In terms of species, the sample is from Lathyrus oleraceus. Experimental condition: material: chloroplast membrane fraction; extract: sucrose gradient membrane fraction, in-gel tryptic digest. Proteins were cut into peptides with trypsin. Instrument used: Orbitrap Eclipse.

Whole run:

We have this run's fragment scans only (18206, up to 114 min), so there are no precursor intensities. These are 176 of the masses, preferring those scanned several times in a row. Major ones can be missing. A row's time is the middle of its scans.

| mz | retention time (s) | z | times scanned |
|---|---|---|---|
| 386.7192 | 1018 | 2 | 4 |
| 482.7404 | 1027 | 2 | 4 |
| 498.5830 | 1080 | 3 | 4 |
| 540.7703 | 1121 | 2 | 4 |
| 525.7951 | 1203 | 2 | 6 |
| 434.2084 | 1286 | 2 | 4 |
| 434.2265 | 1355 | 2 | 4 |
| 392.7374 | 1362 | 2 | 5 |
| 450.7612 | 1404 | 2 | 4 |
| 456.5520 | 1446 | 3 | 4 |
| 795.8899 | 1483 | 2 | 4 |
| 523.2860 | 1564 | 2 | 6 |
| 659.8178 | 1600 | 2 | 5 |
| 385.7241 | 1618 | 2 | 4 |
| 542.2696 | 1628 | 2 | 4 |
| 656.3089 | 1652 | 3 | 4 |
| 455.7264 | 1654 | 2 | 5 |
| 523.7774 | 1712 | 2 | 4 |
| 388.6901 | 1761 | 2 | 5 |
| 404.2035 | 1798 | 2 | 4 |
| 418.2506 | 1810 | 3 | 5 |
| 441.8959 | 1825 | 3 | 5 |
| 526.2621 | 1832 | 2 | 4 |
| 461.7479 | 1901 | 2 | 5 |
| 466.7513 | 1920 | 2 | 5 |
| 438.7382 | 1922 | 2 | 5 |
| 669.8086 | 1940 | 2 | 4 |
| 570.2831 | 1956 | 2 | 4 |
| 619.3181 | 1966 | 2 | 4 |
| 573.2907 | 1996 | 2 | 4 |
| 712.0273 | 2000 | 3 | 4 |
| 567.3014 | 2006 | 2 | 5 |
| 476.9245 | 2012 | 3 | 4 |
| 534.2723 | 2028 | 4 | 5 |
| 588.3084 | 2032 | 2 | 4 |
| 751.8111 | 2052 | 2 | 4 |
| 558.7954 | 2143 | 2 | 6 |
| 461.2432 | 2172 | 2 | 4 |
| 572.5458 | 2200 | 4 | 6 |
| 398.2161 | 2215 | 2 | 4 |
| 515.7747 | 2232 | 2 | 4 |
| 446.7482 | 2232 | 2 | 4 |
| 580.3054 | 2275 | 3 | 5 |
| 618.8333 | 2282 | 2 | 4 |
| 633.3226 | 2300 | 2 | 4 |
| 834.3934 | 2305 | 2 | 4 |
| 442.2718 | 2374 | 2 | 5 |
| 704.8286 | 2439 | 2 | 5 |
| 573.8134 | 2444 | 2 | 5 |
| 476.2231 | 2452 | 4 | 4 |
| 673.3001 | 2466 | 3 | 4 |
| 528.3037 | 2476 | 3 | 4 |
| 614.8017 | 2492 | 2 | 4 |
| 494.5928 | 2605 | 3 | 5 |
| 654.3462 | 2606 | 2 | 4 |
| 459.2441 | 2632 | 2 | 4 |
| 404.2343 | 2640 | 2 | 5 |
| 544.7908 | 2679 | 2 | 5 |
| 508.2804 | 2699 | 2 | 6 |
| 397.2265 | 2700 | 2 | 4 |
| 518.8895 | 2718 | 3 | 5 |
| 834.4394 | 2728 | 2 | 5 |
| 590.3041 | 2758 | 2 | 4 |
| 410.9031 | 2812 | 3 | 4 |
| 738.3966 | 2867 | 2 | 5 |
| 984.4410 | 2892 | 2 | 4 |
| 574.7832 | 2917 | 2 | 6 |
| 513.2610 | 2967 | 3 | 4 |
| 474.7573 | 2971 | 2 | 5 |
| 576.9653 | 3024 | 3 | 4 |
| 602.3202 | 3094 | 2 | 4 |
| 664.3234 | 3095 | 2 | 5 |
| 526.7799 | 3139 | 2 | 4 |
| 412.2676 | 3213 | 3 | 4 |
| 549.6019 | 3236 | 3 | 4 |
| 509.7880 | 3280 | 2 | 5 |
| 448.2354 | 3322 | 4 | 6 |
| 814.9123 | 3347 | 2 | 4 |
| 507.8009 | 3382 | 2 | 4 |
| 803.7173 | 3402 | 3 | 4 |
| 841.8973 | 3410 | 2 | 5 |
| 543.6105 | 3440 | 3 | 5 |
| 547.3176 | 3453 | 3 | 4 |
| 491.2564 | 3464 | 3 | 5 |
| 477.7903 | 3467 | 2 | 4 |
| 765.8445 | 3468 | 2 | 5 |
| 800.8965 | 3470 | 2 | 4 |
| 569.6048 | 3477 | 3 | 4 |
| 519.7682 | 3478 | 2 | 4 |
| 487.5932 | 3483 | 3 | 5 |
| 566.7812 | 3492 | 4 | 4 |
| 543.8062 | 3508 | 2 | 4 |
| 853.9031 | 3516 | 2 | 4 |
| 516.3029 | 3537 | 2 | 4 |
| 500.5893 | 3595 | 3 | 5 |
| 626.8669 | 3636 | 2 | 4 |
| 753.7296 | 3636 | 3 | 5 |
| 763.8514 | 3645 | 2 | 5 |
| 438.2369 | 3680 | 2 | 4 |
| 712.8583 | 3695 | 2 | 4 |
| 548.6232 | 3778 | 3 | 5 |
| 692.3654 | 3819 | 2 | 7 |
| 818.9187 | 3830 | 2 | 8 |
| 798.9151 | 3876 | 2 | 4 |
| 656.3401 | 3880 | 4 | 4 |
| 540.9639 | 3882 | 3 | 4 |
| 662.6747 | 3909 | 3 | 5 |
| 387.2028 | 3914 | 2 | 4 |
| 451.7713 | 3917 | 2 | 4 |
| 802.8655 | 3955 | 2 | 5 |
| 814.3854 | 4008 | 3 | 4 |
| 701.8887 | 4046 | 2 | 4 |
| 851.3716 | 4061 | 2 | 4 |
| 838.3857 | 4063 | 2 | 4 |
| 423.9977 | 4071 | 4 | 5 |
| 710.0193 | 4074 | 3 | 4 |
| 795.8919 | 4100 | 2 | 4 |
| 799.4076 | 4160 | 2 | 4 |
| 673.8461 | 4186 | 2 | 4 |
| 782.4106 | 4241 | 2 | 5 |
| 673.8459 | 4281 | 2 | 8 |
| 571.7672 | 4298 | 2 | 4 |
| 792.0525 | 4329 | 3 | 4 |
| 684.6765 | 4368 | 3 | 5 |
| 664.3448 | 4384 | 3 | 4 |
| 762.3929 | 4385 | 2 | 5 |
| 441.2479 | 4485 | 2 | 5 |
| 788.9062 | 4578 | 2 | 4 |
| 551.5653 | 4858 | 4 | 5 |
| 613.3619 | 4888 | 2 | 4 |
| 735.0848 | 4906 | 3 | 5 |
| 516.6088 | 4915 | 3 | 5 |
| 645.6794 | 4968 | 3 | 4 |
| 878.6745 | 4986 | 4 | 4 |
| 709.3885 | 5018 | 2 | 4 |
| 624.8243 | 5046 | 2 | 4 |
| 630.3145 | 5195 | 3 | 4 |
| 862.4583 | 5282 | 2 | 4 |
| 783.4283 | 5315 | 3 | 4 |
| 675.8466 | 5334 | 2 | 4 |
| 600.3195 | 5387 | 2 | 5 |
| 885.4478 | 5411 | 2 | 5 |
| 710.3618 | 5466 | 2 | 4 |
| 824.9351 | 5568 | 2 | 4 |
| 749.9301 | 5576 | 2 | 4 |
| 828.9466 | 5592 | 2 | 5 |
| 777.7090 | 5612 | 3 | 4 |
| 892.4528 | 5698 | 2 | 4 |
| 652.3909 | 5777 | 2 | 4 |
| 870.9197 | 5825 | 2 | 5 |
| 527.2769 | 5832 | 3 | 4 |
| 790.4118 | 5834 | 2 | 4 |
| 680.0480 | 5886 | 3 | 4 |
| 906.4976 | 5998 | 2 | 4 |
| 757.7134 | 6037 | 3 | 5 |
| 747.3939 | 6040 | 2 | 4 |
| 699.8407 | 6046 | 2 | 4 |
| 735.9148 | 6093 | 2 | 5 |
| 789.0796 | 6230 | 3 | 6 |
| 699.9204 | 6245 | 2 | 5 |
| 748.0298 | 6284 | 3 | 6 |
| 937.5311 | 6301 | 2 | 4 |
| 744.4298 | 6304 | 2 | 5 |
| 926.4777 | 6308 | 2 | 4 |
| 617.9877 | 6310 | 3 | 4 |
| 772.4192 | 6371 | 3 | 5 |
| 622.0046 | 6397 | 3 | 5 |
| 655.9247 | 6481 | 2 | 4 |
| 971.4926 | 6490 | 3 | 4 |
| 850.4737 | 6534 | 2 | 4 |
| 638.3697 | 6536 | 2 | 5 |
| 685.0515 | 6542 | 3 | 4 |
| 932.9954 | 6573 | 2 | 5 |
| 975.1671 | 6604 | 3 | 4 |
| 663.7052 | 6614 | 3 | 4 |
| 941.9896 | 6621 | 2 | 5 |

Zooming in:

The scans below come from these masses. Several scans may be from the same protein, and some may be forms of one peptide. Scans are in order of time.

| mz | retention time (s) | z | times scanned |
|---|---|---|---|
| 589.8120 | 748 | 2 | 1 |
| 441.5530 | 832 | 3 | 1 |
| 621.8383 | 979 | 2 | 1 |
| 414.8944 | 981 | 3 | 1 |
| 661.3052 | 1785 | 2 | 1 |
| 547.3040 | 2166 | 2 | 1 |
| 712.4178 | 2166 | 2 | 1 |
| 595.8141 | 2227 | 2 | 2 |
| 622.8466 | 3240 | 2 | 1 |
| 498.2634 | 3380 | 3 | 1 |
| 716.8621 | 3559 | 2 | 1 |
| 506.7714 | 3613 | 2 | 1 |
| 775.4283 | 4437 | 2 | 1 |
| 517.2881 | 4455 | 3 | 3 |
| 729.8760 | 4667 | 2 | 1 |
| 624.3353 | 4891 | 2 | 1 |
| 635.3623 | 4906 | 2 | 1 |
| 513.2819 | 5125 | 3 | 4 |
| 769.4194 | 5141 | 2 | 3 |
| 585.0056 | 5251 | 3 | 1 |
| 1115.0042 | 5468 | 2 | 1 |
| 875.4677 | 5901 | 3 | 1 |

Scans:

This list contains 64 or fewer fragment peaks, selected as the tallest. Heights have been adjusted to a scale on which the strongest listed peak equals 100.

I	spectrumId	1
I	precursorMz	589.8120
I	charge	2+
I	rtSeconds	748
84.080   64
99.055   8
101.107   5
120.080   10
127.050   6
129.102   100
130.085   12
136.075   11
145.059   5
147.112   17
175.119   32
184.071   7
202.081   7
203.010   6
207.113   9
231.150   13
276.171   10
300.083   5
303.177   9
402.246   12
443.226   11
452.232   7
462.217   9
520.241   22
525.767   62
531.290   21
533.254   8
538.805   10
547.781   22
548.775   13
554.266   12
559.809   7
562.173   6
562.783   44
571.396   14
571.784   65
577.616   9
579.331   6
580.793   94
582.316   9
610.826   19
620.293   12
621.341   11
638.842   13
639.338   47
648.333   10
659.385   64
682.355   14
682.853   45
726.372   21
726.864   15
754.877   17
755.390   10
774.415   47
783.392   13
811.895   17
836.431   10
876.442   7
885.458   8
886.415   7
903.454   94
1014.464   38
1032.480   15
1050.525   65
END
Annotated peaks: 175.12 y1 +R; 303.18 y2 +Q; 402.25 y3 +V; 531.29 y4 +E; 659.39 y5 +K; 774.42 y6 +D; 903.45 y7 +E; 452.23 y7++; 1050.53 y8 +F; 525.77 y8++; 276.17 b2 +KF; 520.24 b4 +ED; 648.33 b5 +K; 876.44 b7 +EV; 886.42 y7-NH3; 443.23 y7-H2O++; 101.11 a1; 84.08 immonium K-NH3; 120.08 immonium F
What it could be:
  KFEDKEVQR [almost certain]
From: Luminal-binding protein 4 (KIW84_070671, A0A9D4ZUR5)

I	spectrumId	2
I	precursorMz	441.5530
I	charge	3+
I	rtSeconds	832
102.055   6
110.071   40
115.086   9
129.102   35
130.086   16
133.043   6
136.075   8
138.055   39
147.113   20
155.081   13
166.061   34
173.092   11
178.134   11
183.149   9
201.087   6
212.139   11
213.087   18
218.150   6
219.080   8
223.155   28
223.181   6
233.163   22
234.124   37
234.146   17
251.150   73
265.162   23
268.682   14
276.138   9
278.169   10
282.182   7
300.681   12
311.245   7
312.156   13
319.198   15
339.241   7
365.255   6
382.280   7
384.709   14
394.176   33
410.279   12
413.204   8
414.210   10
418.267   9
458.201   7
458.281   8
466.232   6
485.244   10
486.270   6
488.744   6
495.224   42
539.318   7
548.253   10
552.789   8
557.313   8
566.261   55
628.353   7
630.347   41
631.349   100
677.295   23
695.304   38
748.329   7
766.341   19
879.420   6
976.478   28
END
Annotated peaks: 147.11 y1 +K; 234.15 y2 +S; 394.18 y3 +C(cam); 495.22 y4 +T; 566.26 y5 +A; 695.30 y6 +E; 766.34 y7 +A; 879.42 y8 +L; 976.48 y9 +P; 488.74 y9++; 552.79 y10++ +K; 219.08 b2 +AM(ox); 557.31 b5 +KPL; 628.35 b6 +A; 129.10 y1-H2O; 130.09 y1-NH3; 548.25 y5-H2O; 677.30 y6-H2O; 748.33 y7-H2O; 155.08 b2-CH4SO; 282.18 int PLA; 339.24 int KPL; 410.28 int KPLA; 102.06 immonium E; 133.04 immonium C(cam)
What it could be:
  AM(ox)KPLAEATC(cam)SK [almost certain]
From: AB hydrolase-1 domain-containing protein (KIW84_052192, A0A9D4WPN5)

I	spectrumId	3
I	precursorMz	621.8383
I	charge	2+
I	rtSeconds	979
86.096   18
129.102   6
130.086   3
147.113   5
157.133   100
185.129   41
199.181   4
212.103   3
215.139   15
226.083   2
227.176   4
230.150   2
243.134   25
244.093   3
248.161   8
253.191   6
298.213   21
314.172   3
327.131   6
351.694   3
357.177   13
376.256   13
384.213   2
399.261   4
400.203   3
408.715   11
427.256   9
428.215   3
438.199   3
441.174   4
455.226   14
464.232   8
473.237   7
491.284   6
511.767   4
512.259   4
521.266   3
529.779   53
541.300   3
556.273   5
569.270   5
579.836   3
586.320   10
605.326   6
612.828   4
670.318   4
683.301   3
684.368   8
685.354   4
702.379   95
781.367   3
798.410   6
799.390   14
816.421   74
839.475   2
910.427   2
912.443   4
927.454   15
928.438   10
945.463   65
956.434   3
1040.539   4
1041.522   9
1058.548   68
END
Annotated peaks: 147.11 y1 +K; 248.16 y2 +T; 376.26 y3 +K; 491.28 y4 +D; 605.33 y5 +N; 702.38 y6 +P; 351.69 y6++; 816.42 y7 +N; 408.72 y7++; 945.46 y8 +E; 473.24 y8++; 1058.55 y9 +L; 529.78 y9++; 586.32 y10++ +I; 185.13 b2 +AI; 298.21 b3 +L; 427.26 b4 +E; 541.30 b5 +N; 129.10 y1-H2O; 130.09 y1-NH3; 230.15 y2-H2O; 684.37 y6-H2O; 685.35 y6-NH3; 798.41 y7-H2O; 799.39 y7-NH3; 400.20 y7-NH3++; 927.45 y8-H2O; 928.44 y8-NH3; 464.23 y8-H2O++; 1040.54 y9-H2O; 1041.52 y9-NH3; 521.27 y9-NH3++; 157.13 a2; 399.26 a4; 612.83 p-H2O++; 199.18 int IL-CO; 212.10 int NP; 215.14 int LE-CO; 226.08 int EN-H2O; 227.18 int IL; 243.13 int LE; 244.09 int EN; 327.13 int PND; 357.18 int LEN; 441.17 int NPND; 455.23 int PNDK; 556.27 int PNDKT; 86.10 immonium L/I
What it could be:
  AILENPNDKTK [almost certain]
From: cytochrome-b5 reductase (KIW84_032865, A0A9D4XYP2)

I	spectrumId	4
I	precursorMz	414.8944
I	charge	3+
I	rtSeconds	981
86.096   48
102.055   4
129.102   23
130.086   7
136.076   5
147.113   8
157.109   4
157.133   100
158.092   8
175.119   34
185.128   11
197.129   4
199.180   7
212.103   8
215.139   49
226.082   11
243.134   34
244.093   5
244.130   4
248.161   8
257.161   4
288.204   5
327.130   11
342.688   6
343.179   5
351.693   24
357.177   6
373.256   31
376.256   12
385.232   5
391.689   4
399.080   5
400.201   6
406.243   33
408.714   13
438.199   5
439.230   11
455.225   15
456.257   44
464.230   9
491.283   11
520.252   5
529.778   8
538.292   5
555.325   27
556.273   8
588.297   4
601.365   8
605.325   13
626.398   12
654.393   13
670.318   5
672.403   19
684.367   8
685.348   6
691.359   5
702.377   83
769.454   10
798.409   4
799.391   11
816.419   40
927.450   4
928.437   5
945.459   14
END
Same neutral mass as scan 3, in a different charge state and at about the same time. Shared peaks include that scan's y4, y5, y6, y6++, y7, y7++, y8 and y9++.
Annotated peaks: 147.11 y1 +K; 248.16 y2 +T; 376.26 y3 +K; 491.28 y4 +D; 605.33 y5 +N; 702.38 y6 +P; 351.69 y6++; 816.42 y7 +N; 408.71 y7++; 945.46 y8 +E; 529.78 y9++ +L; 185.13 b2 +AI; 129.10 y1-H2O; 130.09 y1-NH3; 588.30 y5-NH3; 684.37 y6-H2O; 685.35 y6-NH3; 342.69 y6-H2O++; 343.18 y6-NH3++; 798.41 y7-H2O; 799.39 y7-NH3; 400.20 y7-NH3++; 927.45 y8-H2O; 928.44 y8-NH3; 464.23 y8-H2O++; 157.13 a2; 212.10 int NP; 215.14 int LE-CO; 226.08 int EN-H2O; 243.13 int LE; 244.09 int EN; 244.13 int DK; 327.13 int PND; 357.18 int LEN; 455.23 int PNDK; 556.27 int PNDKT; 86.10 immonium L/I; 102.06 immonium E
What it could be:
  AILENPNDKTK [almost certain]
From: cytochrome-b5 reductase (KIW84_032865, A0A9D4XYP2)
Likely interfering peptide: RALDVVR, charge 2, m/z 414.76; its peaks: 175.12 y1; 373.26 y3; 456.26 b4; 555.33 b5; 601.37 y5; 654.39 b6; 672.40 y6

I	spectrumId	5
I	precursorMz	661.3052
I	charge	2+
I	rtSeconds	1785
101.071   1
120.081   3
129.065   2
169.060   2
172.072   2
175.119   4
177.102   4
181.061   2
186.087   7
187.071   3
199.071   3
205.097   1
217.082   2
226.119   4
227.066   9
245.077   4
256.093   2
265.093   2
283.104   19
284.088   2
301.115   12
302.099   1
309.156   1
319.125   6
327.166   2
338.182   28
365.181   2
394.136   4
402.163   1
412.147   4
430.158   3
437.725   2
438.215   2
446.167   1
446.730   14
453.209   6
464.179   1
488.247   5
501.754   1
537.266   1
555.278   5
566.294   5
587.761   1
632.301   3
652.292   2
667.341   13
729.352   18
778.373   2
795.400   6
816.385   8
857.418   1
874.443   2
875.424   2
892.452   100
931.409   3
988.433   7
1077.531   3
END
Annotated peaks: 175.12 y1 +R; 338.18 y2 +Y; 453.21 y3 +D; 566.29 y4 +L; 667.34 y5 +T; 795.40 y6 +Q; 892.45 y7 +P; 446.73 y7++; 1077.53 y9 +GQ; 245.08 b2 +ED; 302.10 b3 +G; 430.16 b4 +Q; 778.37 y6-NH3; 874.44 y7-H2O; 875.42 y7-NH3; 437.73 y7-H2O++; 438.22 y7-NH3++; 501.75 y8-H2O++; 227.07 b2-H2O; 284.09 b3-H2O; 412.15 b4-H2O; 217.08 a2; 402.16 a4; 186.09 int GQ; 226.12 int QP; 301.12 int DGQ; 309.16 int PQT-H2O; 327.17 int PQT; 555.28 int PQTLD; 101.07 immonium Q
What it could be:
  EDGQPQTLDYR [almost certain]
From: inorganic diphosphatase (KIW84_015634, A0A9D5BRC8)

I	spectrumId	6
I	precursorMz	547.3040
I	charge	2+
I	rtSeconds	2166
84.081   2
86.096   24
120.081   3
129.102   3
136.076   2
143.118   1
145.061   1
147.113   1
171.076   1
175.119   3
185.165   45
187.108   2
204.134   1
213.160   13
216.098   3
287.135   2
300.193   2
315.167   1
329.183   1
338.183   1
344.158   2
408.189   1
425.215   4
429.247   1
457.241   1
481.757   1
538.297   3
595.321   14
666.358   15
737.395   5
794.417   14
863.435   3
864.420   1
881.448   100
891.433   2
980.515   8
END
Annotated peaks: 175.12 y1 +R; 338.18 y2 +Y; 425.22 y3 +S; 538.30 y4 +I; 595.32 y5 +G; 666.36 y6 +A; 737.40 y7 +A; 794.42 y8 +G; 881.45 y9 +S; 980.52 y10 +V; 213.16 b2 +IV; 300.19 b3 +S; 408.19 y3-NH3; 863.44 y9-H2O; 864.42 y9-NH3; 481.76 y10-H2O++; 185.17 a2; 145.06 int SG; 187.11 int VS; 216.10 int SGA; 287.14 int SGAA; 315.17 int VSGA; 329.18 int AGIS; 86.10 immonium L/I; 136.08 immonium Y
What it could be:
  IVSGAAGISYR [almost certain]
From: PPIase cyclophilin-type domain-containing protein (KIW84_041491, A0A9D4XD10)

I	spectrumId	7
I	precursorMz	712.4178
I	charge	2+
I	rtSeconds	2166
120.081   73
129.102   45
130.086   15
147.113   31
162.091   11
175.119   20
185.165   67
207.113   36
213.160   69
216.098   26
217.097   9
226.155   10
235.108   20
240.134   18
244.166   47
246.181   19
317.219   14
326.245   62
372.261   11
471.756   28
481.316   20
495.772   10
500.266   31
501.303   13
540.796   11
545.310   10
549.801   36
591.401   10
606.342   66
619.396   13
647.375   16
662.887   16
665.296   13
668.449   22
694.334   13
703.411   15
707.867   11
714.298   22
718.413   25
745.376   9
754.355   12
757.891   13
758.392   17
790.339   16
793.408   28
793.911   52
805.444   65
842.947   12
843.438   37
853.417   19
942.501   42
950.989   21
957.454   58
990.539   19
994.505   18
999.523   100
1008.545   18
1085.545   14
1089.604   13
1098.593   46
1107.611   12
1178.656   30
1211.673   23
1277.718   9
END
Annotated peaks: 147.11 y1 +K; 246.18 y2 +V; 317.22 y3 +A; 647.38 y7; 718.41 y8 +A; 805.44 y9 +S; 942.50 y10 +H; 471.76 y10++; 999.52 y11 +G; 500.27 y11++; 1098.59 y12 +V; 549.80 y12++; 1211.67 y13 +L; 606.34 y13++; 662.89 y14++ +I; 213.16 b2 +VI; 326.25 b3 +L; 619.40 b6 +VGH; 1008.55 b11; 1107.61 b12 +V; 1178.66 b13 +A; 1277.72 b14 +V; 129.10 y1-H2O; 130.09 y1-NH3; 540.80 y12-H2O++; 990.54 b11-H2O; 495.77 b11-H2O++; 1089.60 b12-H2O; 545.31 b12-H2O++; 185.17 a2; 591.40 a6; 703.41 p-H2O++; 216.10 int SAG
What it could be:
  VILVGHSAGSSVAVK [almost certain]
From: AB hydrolase-1 domain-containing protein (KIW84_052192, A0A9D4WPN5)

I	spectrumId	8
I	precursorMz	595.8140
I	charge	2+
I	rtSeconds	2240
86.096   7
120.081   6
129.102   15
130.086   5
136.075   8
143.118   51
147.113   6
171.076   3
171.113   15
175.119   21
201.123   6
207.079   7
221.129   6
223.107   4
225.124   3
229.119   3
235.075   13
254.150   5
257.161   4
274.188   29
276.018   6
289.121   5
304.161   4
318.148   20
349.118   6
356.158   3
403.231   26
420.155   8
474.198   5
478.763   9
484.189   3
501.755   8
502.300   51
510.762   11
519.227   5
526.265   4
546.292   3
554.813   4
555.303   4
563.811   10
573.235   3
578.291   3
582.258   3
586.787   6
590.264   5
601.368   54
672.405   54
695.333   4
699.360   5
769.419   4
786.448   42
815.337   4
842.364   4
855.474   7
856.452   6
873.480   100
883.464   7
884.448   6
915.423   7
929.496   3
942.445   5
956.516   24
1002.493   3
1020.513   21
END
Annotated peaks: 175.12 y1 +R; 274.19 y2 +V; 403.23 y3 +E; 502.30 y4 +V; 601.37 y5 +V; 672.41 y6 +A; 786.45 y7 +N; 873.48 y8 +S; 1020.51 y9 +M(ox); 510.76 y9++; 171.11 b2 +GI; 318.15 b3 +M(ox); 519.23 b5 +SN; 590.26 b6 +A; 257.16 y2-NH3; 769.42 y7-NH3; 855.47 y8-H2O; 856.45 y8-NH3; 956.52 y9-CH4SO; 478.76 y9-CH4SO++; 501.76 y9-H2O++; 254.15 b3-CH4SO; 526.27 b6-CH4SO; 573.24 b6-NH3; 143.12 a2; 201.12 int VE-CO; 207.08 int M(ox)S-CO; 229.12 int VE; 235.08 int M(ox)S; 349.12 int M(ox)SN; 420.16 int M(ox)SNA; 86.10 immonium L/I
What it could be:
  GIM(ox)SNAVVEVR [almost certain]
From: Smr domain-containing protein (KIW84_042401, A0A9D4XCW5)

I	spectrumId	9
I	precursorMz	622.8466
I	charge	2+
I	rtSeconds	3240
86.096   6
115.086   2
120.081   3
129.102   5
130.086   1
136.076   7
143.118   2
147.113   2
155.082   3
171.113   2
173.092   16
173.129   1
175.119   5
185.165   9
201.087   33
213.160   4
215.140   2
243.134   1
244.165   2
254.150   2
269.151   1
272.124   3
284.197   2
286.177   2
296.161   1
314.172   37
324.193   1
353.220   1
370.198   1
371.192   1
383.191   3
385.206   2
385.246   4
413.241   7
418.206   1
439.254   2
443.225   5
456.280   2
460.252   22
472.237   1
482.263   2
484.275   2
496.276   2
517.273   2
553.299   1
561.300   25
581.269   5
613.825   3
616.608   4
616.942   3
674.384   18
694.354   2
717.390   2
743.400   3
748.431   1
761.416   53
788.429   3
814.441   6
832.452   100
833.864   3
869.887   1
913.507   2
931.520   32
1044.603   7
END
Annotated peaks: 175.12 y1 +R; 460.25 y4 +PTS; 561.30 y5 +T; 674.38 y6 +L; 761.42 y7 +S; 832.45 y8 +A; 931.52 y9 +V; 1044.60 y10 +L; 201.09 b2 +AE; 314.17 b3 +L; 413.24 b4 +V; 484.28 b5 +A; 443.23 y4-NH3; 743.40 y7-H2O; 814.44 y8-H2O; 913.51 y9-H2O; 296.16 b3-H2O; 553.30 b6-H2O; 173.09 a2; 286.18 a3; 385.25 a4; 456.28 a5; 143.12 int VA-CO; 171.11 int VA; 185.17 int LV-CO; 213.16 int LV; 215.14 int LT; 243.13 int EL; 284.20 int LVA; 86.10 immonium L/I
What it could be:
  AELVASLTPTSR [almost certain]
From: Translocation and assembly module TamB C-terminal domain-containing protein (KIW84_060839, A0A9D4W2I9)

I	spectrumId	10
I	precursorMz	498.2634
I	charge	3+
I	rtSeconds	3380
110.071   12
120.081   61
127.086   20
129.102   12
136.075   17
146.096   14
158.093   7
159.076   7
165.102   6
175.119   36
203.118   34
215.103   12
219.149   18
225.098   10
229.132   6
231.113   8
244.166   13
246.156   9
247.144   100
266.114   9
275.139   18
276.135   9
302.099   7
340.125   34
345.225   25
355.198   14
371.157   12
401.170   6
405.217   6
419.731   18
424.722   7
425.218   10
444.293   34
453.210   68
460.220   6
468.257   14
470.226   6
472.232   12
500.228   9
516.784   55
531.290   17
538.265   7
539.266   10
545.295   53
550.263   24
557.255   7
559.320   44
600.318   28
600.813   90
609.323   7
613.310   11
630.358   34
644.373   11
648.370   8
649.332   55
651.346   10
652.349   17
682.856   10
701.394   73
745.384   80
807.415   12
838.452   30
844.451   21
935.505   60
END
Annotated peaks: 175.12 y1 +R; 246.16 y2 +A; 345.23 y3 +V; 444.29 y4 +V; 559.32 y5 +D; 630.36 y6 +A; 745.38 y7 +D; 844.45 y8 +V; 225.10 b2 +SH; 340.13 b3 +D; 453.21 b4 +I; 550.26 b5 +P; 649.33 b6 +V; 158.09 y1-NH3; 229.13 y2-NH3; 425.22 a4; 302.10 int DAD; 401.17 int VDAD; 110.07 immonium H
What it could be:
  SHDIPVVDADVVAR [almost certain]
From: Dephospho-CoA kinase (KIW84_031001, A0A9D4XTV7)

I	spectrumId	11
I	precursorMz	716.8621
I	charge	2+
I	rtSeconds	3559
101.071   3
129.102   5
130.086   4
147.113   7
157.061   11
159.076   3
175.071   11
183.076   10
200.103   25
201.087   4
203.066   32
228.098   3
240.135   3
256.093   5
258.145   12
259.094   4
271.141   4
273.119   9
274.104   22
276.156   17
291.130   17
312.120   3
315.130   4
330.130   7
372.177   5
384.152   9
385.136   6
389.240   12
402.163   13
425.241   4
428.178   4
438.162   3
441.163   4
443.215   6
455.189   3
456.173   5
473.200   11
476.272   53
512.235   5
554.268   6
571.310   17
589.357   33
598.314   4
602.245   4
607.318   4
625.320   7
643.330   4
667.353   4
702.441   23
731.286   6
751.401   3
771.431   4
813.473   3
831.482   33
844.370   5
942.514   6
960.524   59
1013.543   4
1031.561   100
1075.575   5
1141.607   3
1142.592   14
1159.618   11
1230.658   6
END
Annotated peaks: 147.11 y1 +K; 276.16 y2 +E; 389.24 y3 +I; 476.27 y4 +S; 589.36 y5 +I; 702.44 y6 +I; 831.48 y7 +E; 960.52 y8 +E; 1031.56 y9 +A; 1159.62 y10 +Q; 1230.66 y11 +A; 203.07 b2 +SD; 274.10 b3 +A; 402.16 b4 +Q; 473.20 b5 +A; 602.25 b6 +E; 731.29 b7 +E; 844.37 b8 +I; 129.10 y1-H2O; 130.09 y1-NH3; 258.15 y2-H2O; 813.47 y7-H2O; 942.51 y8-H2O; 1141.61 y10-H2O; 1142.59 y10-NH3; 571.31 y10-H2O++; 607.32 y11-NH3++; 256.09 b3-H2O; 384.15 b4-H2O; 385.14 b4-NH3; 455.19 b5-H2O; 456.17 b5-NH3; 175.07 a2; 183.08 int AE-H2O; 200.10 int AQ; 201.09 int AE; 259.09 int EE; 271.14 int AQA; 312.12 int AEE-H2O; 315.13 int DAQ; 330.13 int AEE; 372.18 int EEI; 443.22 int AEEI; 101.07 immonium Q
What it could be:
  SDAQAEEIISIEK [almost certain]
From: Small ribosomal subunit protein bS20c (KIW84_044232, A0A9D5AVR1)

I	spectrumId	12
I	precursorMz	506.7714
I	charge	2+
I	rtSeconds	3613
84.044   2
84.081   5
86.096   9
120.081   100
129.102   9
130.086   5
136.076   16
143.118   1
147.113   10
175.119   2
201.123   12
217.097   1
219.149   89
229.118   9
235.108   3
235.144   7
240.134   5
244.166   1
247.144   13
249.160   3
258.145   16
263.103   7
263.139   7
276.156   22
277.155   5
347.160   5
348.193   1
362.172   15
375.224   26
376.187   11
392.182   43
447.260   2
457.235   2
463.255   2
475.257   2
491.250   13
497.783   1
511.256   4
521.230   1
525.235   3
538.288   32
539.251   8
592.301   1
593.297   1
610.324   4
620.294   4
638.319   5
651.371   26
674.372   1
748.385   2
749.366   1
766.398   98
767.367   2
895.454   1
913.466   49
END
Annotated peaks: 147.11 y1 +K; 276.16 y2 +E; 375.22 y3 +V; 538.29 y4 +Y; 651.37 y5 +I; 766.40 y6 +D; 913.47 y7 +F; 457.24 y7++; 247.14 b2 +VF; 362.17 b3 +D; 475.26 b4 +I; 638.32 b5 +Y; 129.10 y1-H2O; 130.09 y1-NH3; 258.15 y2-H2O; 748.39 y6-H2O; 749.37 y6-NH3; 895.45 y7-H2O; 219.15 a2; 447.26 a4; 610.32 a5; 201.12 int DI-CO; 229.12 int DI; 235.11 int FD-CO; 235.14 int YV-CO; 249.16 int IY-CO; 263.10 int FD; 263.14 int YV; 277.16 int IY; 376.19 int FDI; 392.18 int DIY; 491.25 int DIYV; 539.25 int FDIY; 84.04 immonium E-H2O; 84.08 immonium K-NH3; 86.10 immonium L/I; 120.08 immonium F; 136.08 immonium Y
What it could be:
  VFDIYVEK [almost certain]
From: Smr domain-containing protein (KIW84_042401, A0A9D4XCW5)

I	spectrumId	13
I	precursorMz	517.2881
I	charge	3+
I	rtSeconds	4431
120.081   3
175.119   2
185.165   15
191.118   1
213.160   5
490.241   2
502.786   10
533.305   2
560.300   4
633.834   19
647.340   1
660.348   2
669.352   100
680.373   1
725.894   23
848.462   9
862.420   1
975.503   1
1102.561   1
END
Annotated peaks: 175.12 y1 +R; 533.31 y5; 680.37 y6 +F; 848.46 y8 +PA; 502.79 y9++ +R; 560.30 y10++ +D; 633.83 y11++ +F; 669.35 y12++ +A; 725.89 y13++ +L; 213.16 b2 +VL; 1102.56 y10-NH3; 660.35 y12-H2O++; 185.17 a2; 490.24 int AFDR; 120.08 immonium F
What it could be:
  VLAFDRPAFGLTSR [almost certain]
From: AB hydrolase-1 domain-containing protein (KIW84_052192, A0A9D4WPN5)

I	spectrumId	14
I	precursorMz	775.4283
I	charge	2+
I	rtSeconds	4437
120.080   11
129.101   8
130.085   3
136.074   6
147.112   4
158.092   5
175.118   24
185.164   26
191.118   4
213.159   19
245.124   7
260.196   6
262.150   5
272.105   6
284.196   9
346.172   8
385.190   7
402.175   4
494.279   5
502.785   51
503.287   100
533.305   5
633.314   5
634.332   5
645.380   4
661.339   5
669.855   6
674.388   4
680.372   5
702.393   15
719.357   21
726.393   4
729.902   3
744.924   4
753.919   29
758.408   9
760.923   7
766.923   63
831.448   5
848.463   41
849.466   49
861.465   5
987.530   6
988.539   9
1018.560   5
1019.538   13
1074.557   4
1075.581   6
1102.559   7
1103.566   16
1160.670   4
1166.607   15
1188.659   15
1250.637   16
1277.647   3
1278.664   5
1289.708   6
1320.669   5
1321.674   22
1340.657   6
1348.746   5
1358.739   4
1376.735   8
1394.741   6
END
The same neutral mass as scan 13, at another charge and at about the same time. The peaks in common include scan 13's b2, y1, y5, y6, y8 and y9++.
Annotated peaks: 175.12 y1 +R; 262.15 y2 +S; 533.31 y5 +GLT; 680.37 y6 +F; 848.46 y8 +PA; 502.79 y9++ +R; 213.16 b2 +VL; 284.20 b3 +A; 702.39 b6 +FDR; 1074.56 b10; 158.09 y1-NH3; 245.12 y2-NH3; 346.17 y3-NH3; 987.53 y9-NH3; 494.28 y9-NH3++; 1102.56 y10-NH3; 1320.67 y12-NH3; 185.16 a2; 766.92 p-NH3++; 120.08 immonium F
What it could be:
  VLAFDRPAFGLTSR [almost certain]
From: AB hydrolase-1 domain-containing protein (KIW84_052192, A0A9D4WPN5)

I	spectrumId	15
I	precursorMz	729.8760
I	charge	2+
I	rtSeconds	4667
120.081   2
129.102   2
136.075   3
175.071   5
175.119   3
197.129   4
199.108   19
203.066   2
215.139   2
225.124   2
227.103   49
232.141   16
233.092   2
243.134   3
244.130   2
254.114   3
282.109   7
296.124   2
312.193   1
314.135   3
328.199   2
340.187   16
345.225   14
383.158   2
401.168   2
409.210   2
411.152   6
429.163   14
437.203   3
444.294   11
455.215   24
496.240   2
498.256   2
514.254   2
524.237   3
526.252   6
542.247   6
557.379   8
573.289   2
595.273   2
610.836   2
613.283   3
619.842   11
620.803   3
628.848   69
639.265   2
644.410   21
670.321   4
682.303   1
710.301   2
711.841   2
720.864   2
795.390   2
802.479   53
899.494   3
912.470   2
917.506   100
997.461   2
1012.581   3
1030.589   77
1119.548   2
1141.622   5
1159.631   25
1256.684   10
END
Annotated peaks: 175.12 y1 +R; 232.14 y2 +G; 345.23 y3 +I; 444.29 y4 +V; 557.38 y5 +L; 644.41 y6 +S; 802.48 y8 +AS; 917.51 y9 +D; 1030.59 y10 +L; 1159.63 y11 +E; 1256.68 y12 +P; 628.85 y12++; 203.07 b2 +DS; 429.16 b4 +PE; 542.25 b5 +L; 328.20 y3-NH3; 899.49 y9-H2O; 1012.58 y10-H2O; 1141.62 y11-H2O; 619.84 y12-H2O++; 282.11 b3-H2O; 411.15 b4-H2O; 524.24 b5-H2O; 639.27 b6-H2O; 710.30 b7-H2O; 175.07 a2; 401.17 a4; 514.25 a5; 720.86 p-H2O++; 199.11 int PE-CO; 215.14 int EL-CO; 225.12 int EL-H2O; 227.10 int PE; 243.13 int EL; 296.12 int SPE-H2O; 314.14 int SPE; 340.19 int PEL; 455.22 int PELD; 526.25 int PELDA; 613.28 int PELDAS
What it could be:
  DSPELDASSLVIGR [almost certain]
From: PPIase cyclophilin-type domain-containing protein (KIW84_041491, A0A9D4XD10)

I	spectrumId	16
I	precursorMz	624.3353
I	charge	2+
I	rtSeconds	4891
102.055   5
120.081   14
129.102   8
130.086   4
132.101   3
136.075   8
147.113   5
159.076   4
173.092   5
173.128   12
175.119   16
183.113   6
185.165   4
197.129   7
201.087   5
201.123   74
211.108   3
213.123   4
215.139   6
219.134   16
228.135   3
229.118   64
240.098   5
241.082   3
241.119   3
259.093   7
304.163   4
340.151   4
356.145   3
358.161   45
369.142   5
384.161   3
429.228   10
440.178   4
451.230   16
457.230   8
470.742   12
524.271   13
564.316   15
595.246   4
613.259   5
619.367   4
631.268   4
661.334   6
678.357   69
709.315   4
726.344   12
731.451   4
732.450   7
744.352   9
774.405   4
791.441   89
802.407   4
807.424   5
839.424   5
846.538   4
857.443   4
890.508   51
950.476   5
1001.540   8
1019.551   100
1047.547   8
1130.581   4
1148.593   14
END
Annotated peaks: 175.12 y1 +R; 304.16 y2 +E; 451.23 y3 +F; 564.32 y4 +L; 678.36 y5 +N; 791.44 y6 +I; 890.51 y7 +V; 1019.55 y8 +E; 1148.59 y9 +E; 229.12 b2 +VE; 358.16 b3 +E; 457.23 b4 +V; 661.33 y5-NH3; 1001.54 y8-H2O; 1130.58 y9-H2O; 211.11 b2-H2O; 340.15 b3-H2O; 201.12 a2; 228.14 int IN; 241.08 int EE-H2O; 259.09 int EE; 102.06 immonium E; 120.08 immonium F
What it could be:
  VEEVINLFER [almost certain]
From: a variant or close relative of Smr domain-containing protein (KIW84_042401, A0A9D4XCW5)

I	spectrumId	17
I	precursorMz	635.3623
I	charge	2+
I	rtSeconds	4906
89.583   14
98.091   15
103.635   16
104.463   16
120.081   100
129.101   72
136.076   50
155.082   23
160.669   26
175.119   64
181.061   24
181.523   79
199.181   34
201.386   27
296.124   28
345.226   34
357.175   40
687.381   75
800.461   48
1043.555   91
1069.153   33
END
Annotated peaks: 175.12 y1 +R; 345.23 y3 +LG; 687.38 y7; 800.46 y8 +I; 1043.56 y11 +DGA; 199.18 a2; 357.18 int LDGA
What it could be:
  LLDGAIGGIDLGR [highly likely]
From: Translocation and assembly module TamB C-terminal domain-containing protein (KIW84_060839, A0A9D4W2I9)

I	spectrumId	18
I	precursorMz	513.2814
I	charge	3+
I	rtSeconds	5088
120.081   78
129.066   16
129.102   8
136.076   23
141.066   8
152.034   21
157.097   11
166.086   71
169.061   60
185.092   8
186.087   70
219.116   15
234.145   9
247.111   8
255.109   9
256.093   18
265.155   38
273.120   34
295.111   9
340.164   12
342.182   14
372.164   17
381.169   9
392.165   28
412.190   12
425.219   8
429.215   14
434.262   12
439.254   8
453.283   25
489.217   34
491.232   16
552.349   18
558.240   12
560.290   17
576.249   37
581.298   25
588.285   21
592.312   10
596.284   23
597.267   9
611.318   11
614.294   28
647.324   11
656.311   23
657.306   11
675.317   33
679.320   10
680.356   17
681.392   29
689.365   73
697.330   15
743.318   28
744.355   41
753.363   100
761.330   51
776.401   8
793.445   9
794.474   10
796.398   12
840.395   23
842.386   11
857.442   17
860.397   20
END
Annotated peaks: 234.15 y2 +SK; 434.26 y4 +SL; 581.30 y5 +M(ox); 744.36 y6 +Y; 857.44 y7 +L; 453.28 b4; 552.35 b5 +V; 681.39 b6 +E; 794.47 b7 +L; 129.10 y1-H2O; 680.36 y6-CH4SO; 793.45 y7-CH4SO; 136.08 immonium Y
What it could be:
  KNPIVELYM(ox)SLSK [highly likely]
From: AB hydrolase-1 domain-containing protein (KIW84_052192, A0A9D4WPN5)

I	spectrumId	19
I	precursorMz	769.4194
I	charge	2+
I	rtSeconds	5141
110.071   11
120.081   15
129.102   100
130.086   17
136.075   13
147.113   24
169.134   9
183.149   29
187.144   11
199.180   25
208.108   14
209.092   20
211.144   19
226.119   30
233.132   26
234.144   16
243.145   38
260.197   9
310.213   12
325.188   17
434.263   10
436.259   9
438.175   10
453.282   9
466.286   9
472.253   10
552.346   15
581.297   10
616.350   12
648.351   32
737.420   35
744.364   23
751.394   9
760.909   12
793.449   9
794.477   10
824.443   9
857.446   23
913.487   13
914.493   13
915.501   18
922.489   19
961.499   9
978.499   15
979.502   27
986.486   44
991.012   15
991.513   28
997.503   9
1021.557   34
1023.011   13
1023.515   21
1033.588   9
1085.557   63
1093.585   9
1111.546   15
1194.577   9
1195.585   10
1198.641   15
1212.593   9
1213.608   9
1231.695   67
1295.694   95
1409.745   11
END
Same neutral mass as scan 18, in a different charge state. The peaks in common include that scan's b4, b5, b7, y2, y4, y5, y6 and y7.
Annotated peaks: 147.11 y1 +K; 234.14 y2 +S; 434.26 y4 +SL; 581.30 y5 +M(ox); 744.36 y6 +Y; 857.45 y7 +L; 986.49 y8 +E; 1085.56 y9 +V; 1198.64 y10 +I; 1295.69 y11 +P; 648.35 y11++; 1409.75 y12 +N; 243.15 b2 +KN; 453.28 b4 +PI; 552.35 b5 +V; 794.48 b7 +EL; 129.10 y1-H2O; 130.09 y1-NH3; 793.45 y7-CH4SO; 922.49 y8-CH4SO; 1021.56 y9-CH4SO; 1231.70 y11-CH4SO; 616.35 y11-CH4SO++; 226.12 b2-NH3; 436.26 b4-NH3; 737.42 p-CH4SO++; 760.91 p-NH3++; 310.21 int PIV; 325.19 int NPI; 136.08 immonium Y
What it could be:
  KNPIVELYM(ox)SLSK [almost certain]
From: AB hydrolase-1 domain-containing protein (KIW84_052192, A0A9D4WPN5)

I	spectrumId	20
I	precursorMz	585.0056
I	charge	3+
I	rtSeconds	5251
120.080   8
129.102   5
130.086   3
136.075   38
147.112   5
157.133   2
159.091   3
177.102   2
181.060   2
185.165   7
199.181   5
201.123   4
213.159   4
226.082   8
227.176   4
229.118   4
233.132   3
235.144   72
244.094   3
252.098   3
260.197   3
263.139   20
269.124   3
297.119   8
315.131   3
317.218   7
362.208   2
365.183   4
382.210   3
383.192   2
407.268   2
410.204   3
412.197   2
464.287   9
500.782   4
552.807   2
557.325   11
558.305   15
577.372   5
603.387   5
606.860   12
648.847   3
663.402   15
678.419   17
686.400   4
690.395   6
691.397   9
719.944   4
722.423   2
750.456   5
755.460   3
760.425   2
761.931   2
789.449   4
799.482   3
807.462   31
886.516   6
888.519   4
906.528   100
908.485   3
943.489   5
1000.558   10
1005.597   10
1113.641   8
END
Annotated peaks: 147.11 y1 +K; 558.31 y4 +PWQ; 686.40 y5 +K; 799.48 y6 +L; 886.52 y7 +S; 1000.56 y8 +N; 500.78 y8++; 1113.64 y9 +L; 557.33 y9++; 606.86 y10++ +V; 663.40 y11++ +L; 719.94 y12++ +L; 755.46 y13++ +A; 244.09 b2 +EN; 315.13 b3 +A; 129.10 y1-H2O; 130.09 y1-NH3; 226.08 b2-H2O; 297.12 b3-H2O; 410.20 b4-H2O; 412.20 int PWQ; 159.09 immonium W
What it could be:
  ENALLVLNSLKPWQK [almost certain]
From: Smr domain-containing protein (KIW84_042401, A0A9D4XCW5)
Likely interfering peptide: YVVETLFGLK, charge 2, m/z 584.83; its peaks: 260.20 y2; 263.14 b2; 317.22 y3; 362.21 b3; 464.29 y4; 577.37 y5; 678.42 y6; 807.46 y7; 906.53 y8; 1005.60 y9

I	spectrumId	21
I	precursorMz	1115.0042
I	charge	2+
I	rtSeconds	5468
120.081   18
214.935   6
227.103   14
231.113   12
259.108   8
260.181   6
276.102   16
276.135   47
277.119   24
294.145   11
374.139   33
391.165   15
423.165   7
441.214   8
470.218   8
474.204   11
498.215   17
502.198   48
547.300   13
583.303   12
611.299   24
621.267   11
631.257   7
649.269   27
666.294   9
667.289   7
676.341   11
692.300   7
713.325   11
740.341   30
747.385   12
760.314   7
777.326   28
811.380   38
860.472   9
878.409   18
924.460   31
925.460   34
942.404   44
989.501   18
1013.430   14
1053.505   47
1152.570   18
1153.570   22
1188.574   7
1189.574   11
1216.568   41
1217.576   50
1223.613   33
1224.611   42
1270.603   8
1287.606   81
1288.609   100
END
Annotated peaks: 294.15 y2 +QF; 441.21 y3 +F; 942.40 y7; 498.22 b5; 611.30 b6 +L; 740.34 b7 +E; 811.38 b8 +A; 924.46 b9 +L; 1053.51 b10 +E; 1216.57 b11 +Y; 1287.61 b12 +A; 276.14 y2-H2O; 277.12 y2-NH3; 878.41 y7-CH4SO; 547.30 b6-CH4SO; 676.34 b7-CH4SO; 747.39 b8-CH4SO; 989.50 b10-CH4SO; 1152.57 b11-CH4SO; 1223.61 b12-CH4SO; 470.22 a5; 583.30 a6; 1188.57 a11; 374.14 int PEM(ox); 502.20 int PEM(ox)Q; 649.27 int PEM(ox)QF; 777.33 int PEM(ox)QFQ; 120.08 immonium F; 925.46 b9 13C; 1153.57 b11-CH4SO 13C; 1217.58 b11 13C; 1224.61 b12-CH4SO 13C; 1288.61 b12 13C
What it could be:
  AM(ox)AAHLEALEYAPEM(ox)QFQF [almost certain]
From: cytochrome-b5 reductase (KIW84_032865, A0A9D4XYP2)

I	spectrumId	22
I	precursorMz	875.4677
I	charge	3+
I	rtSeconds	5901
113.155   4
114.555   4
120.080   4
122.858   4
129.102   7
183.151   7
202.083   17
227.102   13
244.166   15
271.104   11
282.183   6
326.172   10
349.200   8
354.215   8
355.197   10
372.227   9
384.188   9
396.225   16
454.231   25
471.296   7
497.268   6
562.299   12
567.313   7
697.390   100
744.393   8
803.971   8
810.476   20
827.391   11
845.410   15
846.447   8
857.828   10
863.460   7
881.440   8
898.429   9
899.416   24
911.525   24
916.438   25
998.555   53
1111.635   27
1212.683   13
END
Annotated peaks: 244.17 y2 +PK; 372.23 y3 +Q; 471.30 y4 +V; 697.39 y6 +PE; 349.20 y6++; 810.48 y7 +L; 911.53 y8 +T; 998.56 y9 +S; 1111.64 y10 +L; 1212.68 y11 +T; 202.08 b2 +NS; 845.41 b8; 916.44 b9 +A; 129.10 y1-H2O; 354.22 y3-H2O; 355.20 y3-NH3; 271.10 b3-H2O; 384.19 b4-H2O; 827.39 b8-H2O; 898.43 b9-H2O; 899.42 b9-NH3; 227.10 int PE; 282.18 int LAP; 326.17 int PEV; 396.23 int PLAN; 454.23 int PEVQ
What it could be:
  NSSLSDQLAPLANTTLSTLPEVQPK [almost certain]
From: Smr domain-containing protein (KIW84_042401, A0A9D4XCW5)

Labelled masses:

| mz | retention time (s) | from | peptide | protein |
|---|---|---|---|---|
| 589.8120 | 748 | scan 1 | KFEDKEVQR | Luminal-binding protein 4 (A0A9D4ZUR5) |
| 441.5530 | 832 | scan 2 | AM(ox)KPLAEATC(cam)SK | AB hydrolase-1 domain-containing protein (A0A9D4WPN5) |
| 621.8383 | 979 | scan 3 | AILENPNDKTK | cytochrome-b5 reductase (A0A9D4XYP2) |
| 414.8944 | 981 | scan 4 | AILENPNDKTK | cytochrome-b5 reductase (A0A9D4XYP2) |
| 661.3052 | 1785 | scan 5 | EDGQPQTLDYR | inorganic diphosphatase (A0A9D5BRC8) |
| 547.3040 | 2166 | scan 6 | IVSGAAGISYR | PPIase cyclophilin-type domain-containing protein (A0A9D4XD10) |
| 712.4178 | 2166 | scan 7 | VILVGHSAGSSVAVK | AB hydrolase-1 domain-containing protein (A0A9D4WPN5) |
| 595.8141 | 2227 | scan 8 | GIM(ox)SNAVVEVR | Smr domain-containing protein (A0A9D4XCW5) |
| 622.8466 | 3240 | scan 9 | AELVASLTPTSR | Translocation and assembly module TamB C-terminal domain-containing protein (A0A9D4W2I9) |
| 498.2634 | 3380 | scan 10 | SHDIPVVDADVVAR | Dephospho-CoA kinase (A0A9D4XTV7) |
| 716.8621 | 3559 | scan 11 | SDAQAEEIISIEK | Small ribosomal subunit protein bS20c (A0A9D5AVR1) |
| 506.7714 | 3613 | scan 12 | VFDIYVEK | Smr domain-containing protein (A0A9D4XCW5) |
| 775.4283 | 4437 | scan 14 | VLAFDRPAFGLTSR | AB hydrolase-1 domain-containing protein (A0A9D4WPN5) |
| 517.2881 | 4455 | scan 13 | VLAFDRPAFGLTSR | AB hydrolase-1 domain-containing protein (A0A9D4WPN5) |
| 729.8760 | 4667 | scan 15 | DSPELDASSLVIGR | PPIase cyclophilin-type domain-containing protein (A0A9D4XD10) |
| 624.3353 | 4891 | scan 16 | VEEVINLFER | a variant or close relative of Smr domain-containing protein (A0A9D4XCW5) |
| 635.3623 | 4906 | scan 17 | LLDGAIGGIDLGR | Translocation and assembly module TamB C-terminal domain-containing protein (A0A9D4W2I9) |
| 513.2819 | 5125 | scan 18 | KNPIVELYM(ox)SLSK | AB hydrolase-1 domain-containing protein (A0A9D4WPN5) |
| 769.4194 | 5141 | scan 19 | KNPIVELYM(ox)SLSK | AB hydrolase-1 domain-containing protein (A0A9D4WPN5) |
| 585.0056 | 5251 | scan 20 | ENALLVLNSLKPWQK | Smr domain-containing protein (A0A9D4XCW5) |
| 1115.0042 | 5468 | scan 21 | AM(ox)AAHLEALEYAPEM(ox)QFQF | cytochrome-b5 reductase (A0A9D4XYP2) |
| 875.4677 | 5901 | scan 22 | NSSLSDQLAPLANTTLSTLPEVQPK | Smr domain-containing protein (A0A9D4XCW5) |

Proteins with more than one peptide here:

- Scans 2, 7, 13, 14, 18 and 19: 4 peptides of AB hydrolase-1 domain-containing protein (KIW84_052192, A0A9D4WPN5). These scans cover residues 141-166, 203-217 and 266-278 of its 462 residues.
- Scans 3, 4 and 21: 2 peptides of cytochrome-b5 reductase (KIW84_032865, A0A9D4XYP2). These scans cover residues 171-181 and 260-278 of its 278 residues.
- Scans 6 and 15: 2 peptides of PPIase cyclophilin-type domain-containing protein (KIW84_041491, A0A9D4XD10). These scans cover residues 133-143 and 248-261 of its 321 residues.
- Scans 8, 12, 16, 20 and 22: 5 peptides of Smr domain-containing protein (KIW84_042401, A0A9D4XCW5) or of its close relatives.
- Scans 9 and 17: 2 peptides of Translocation and assembly module TamB C-terminal domain-containing protein (KIW84_060839, A0A9D4W2I9). These scans cover residues 1561-1585 of its 2178 residues.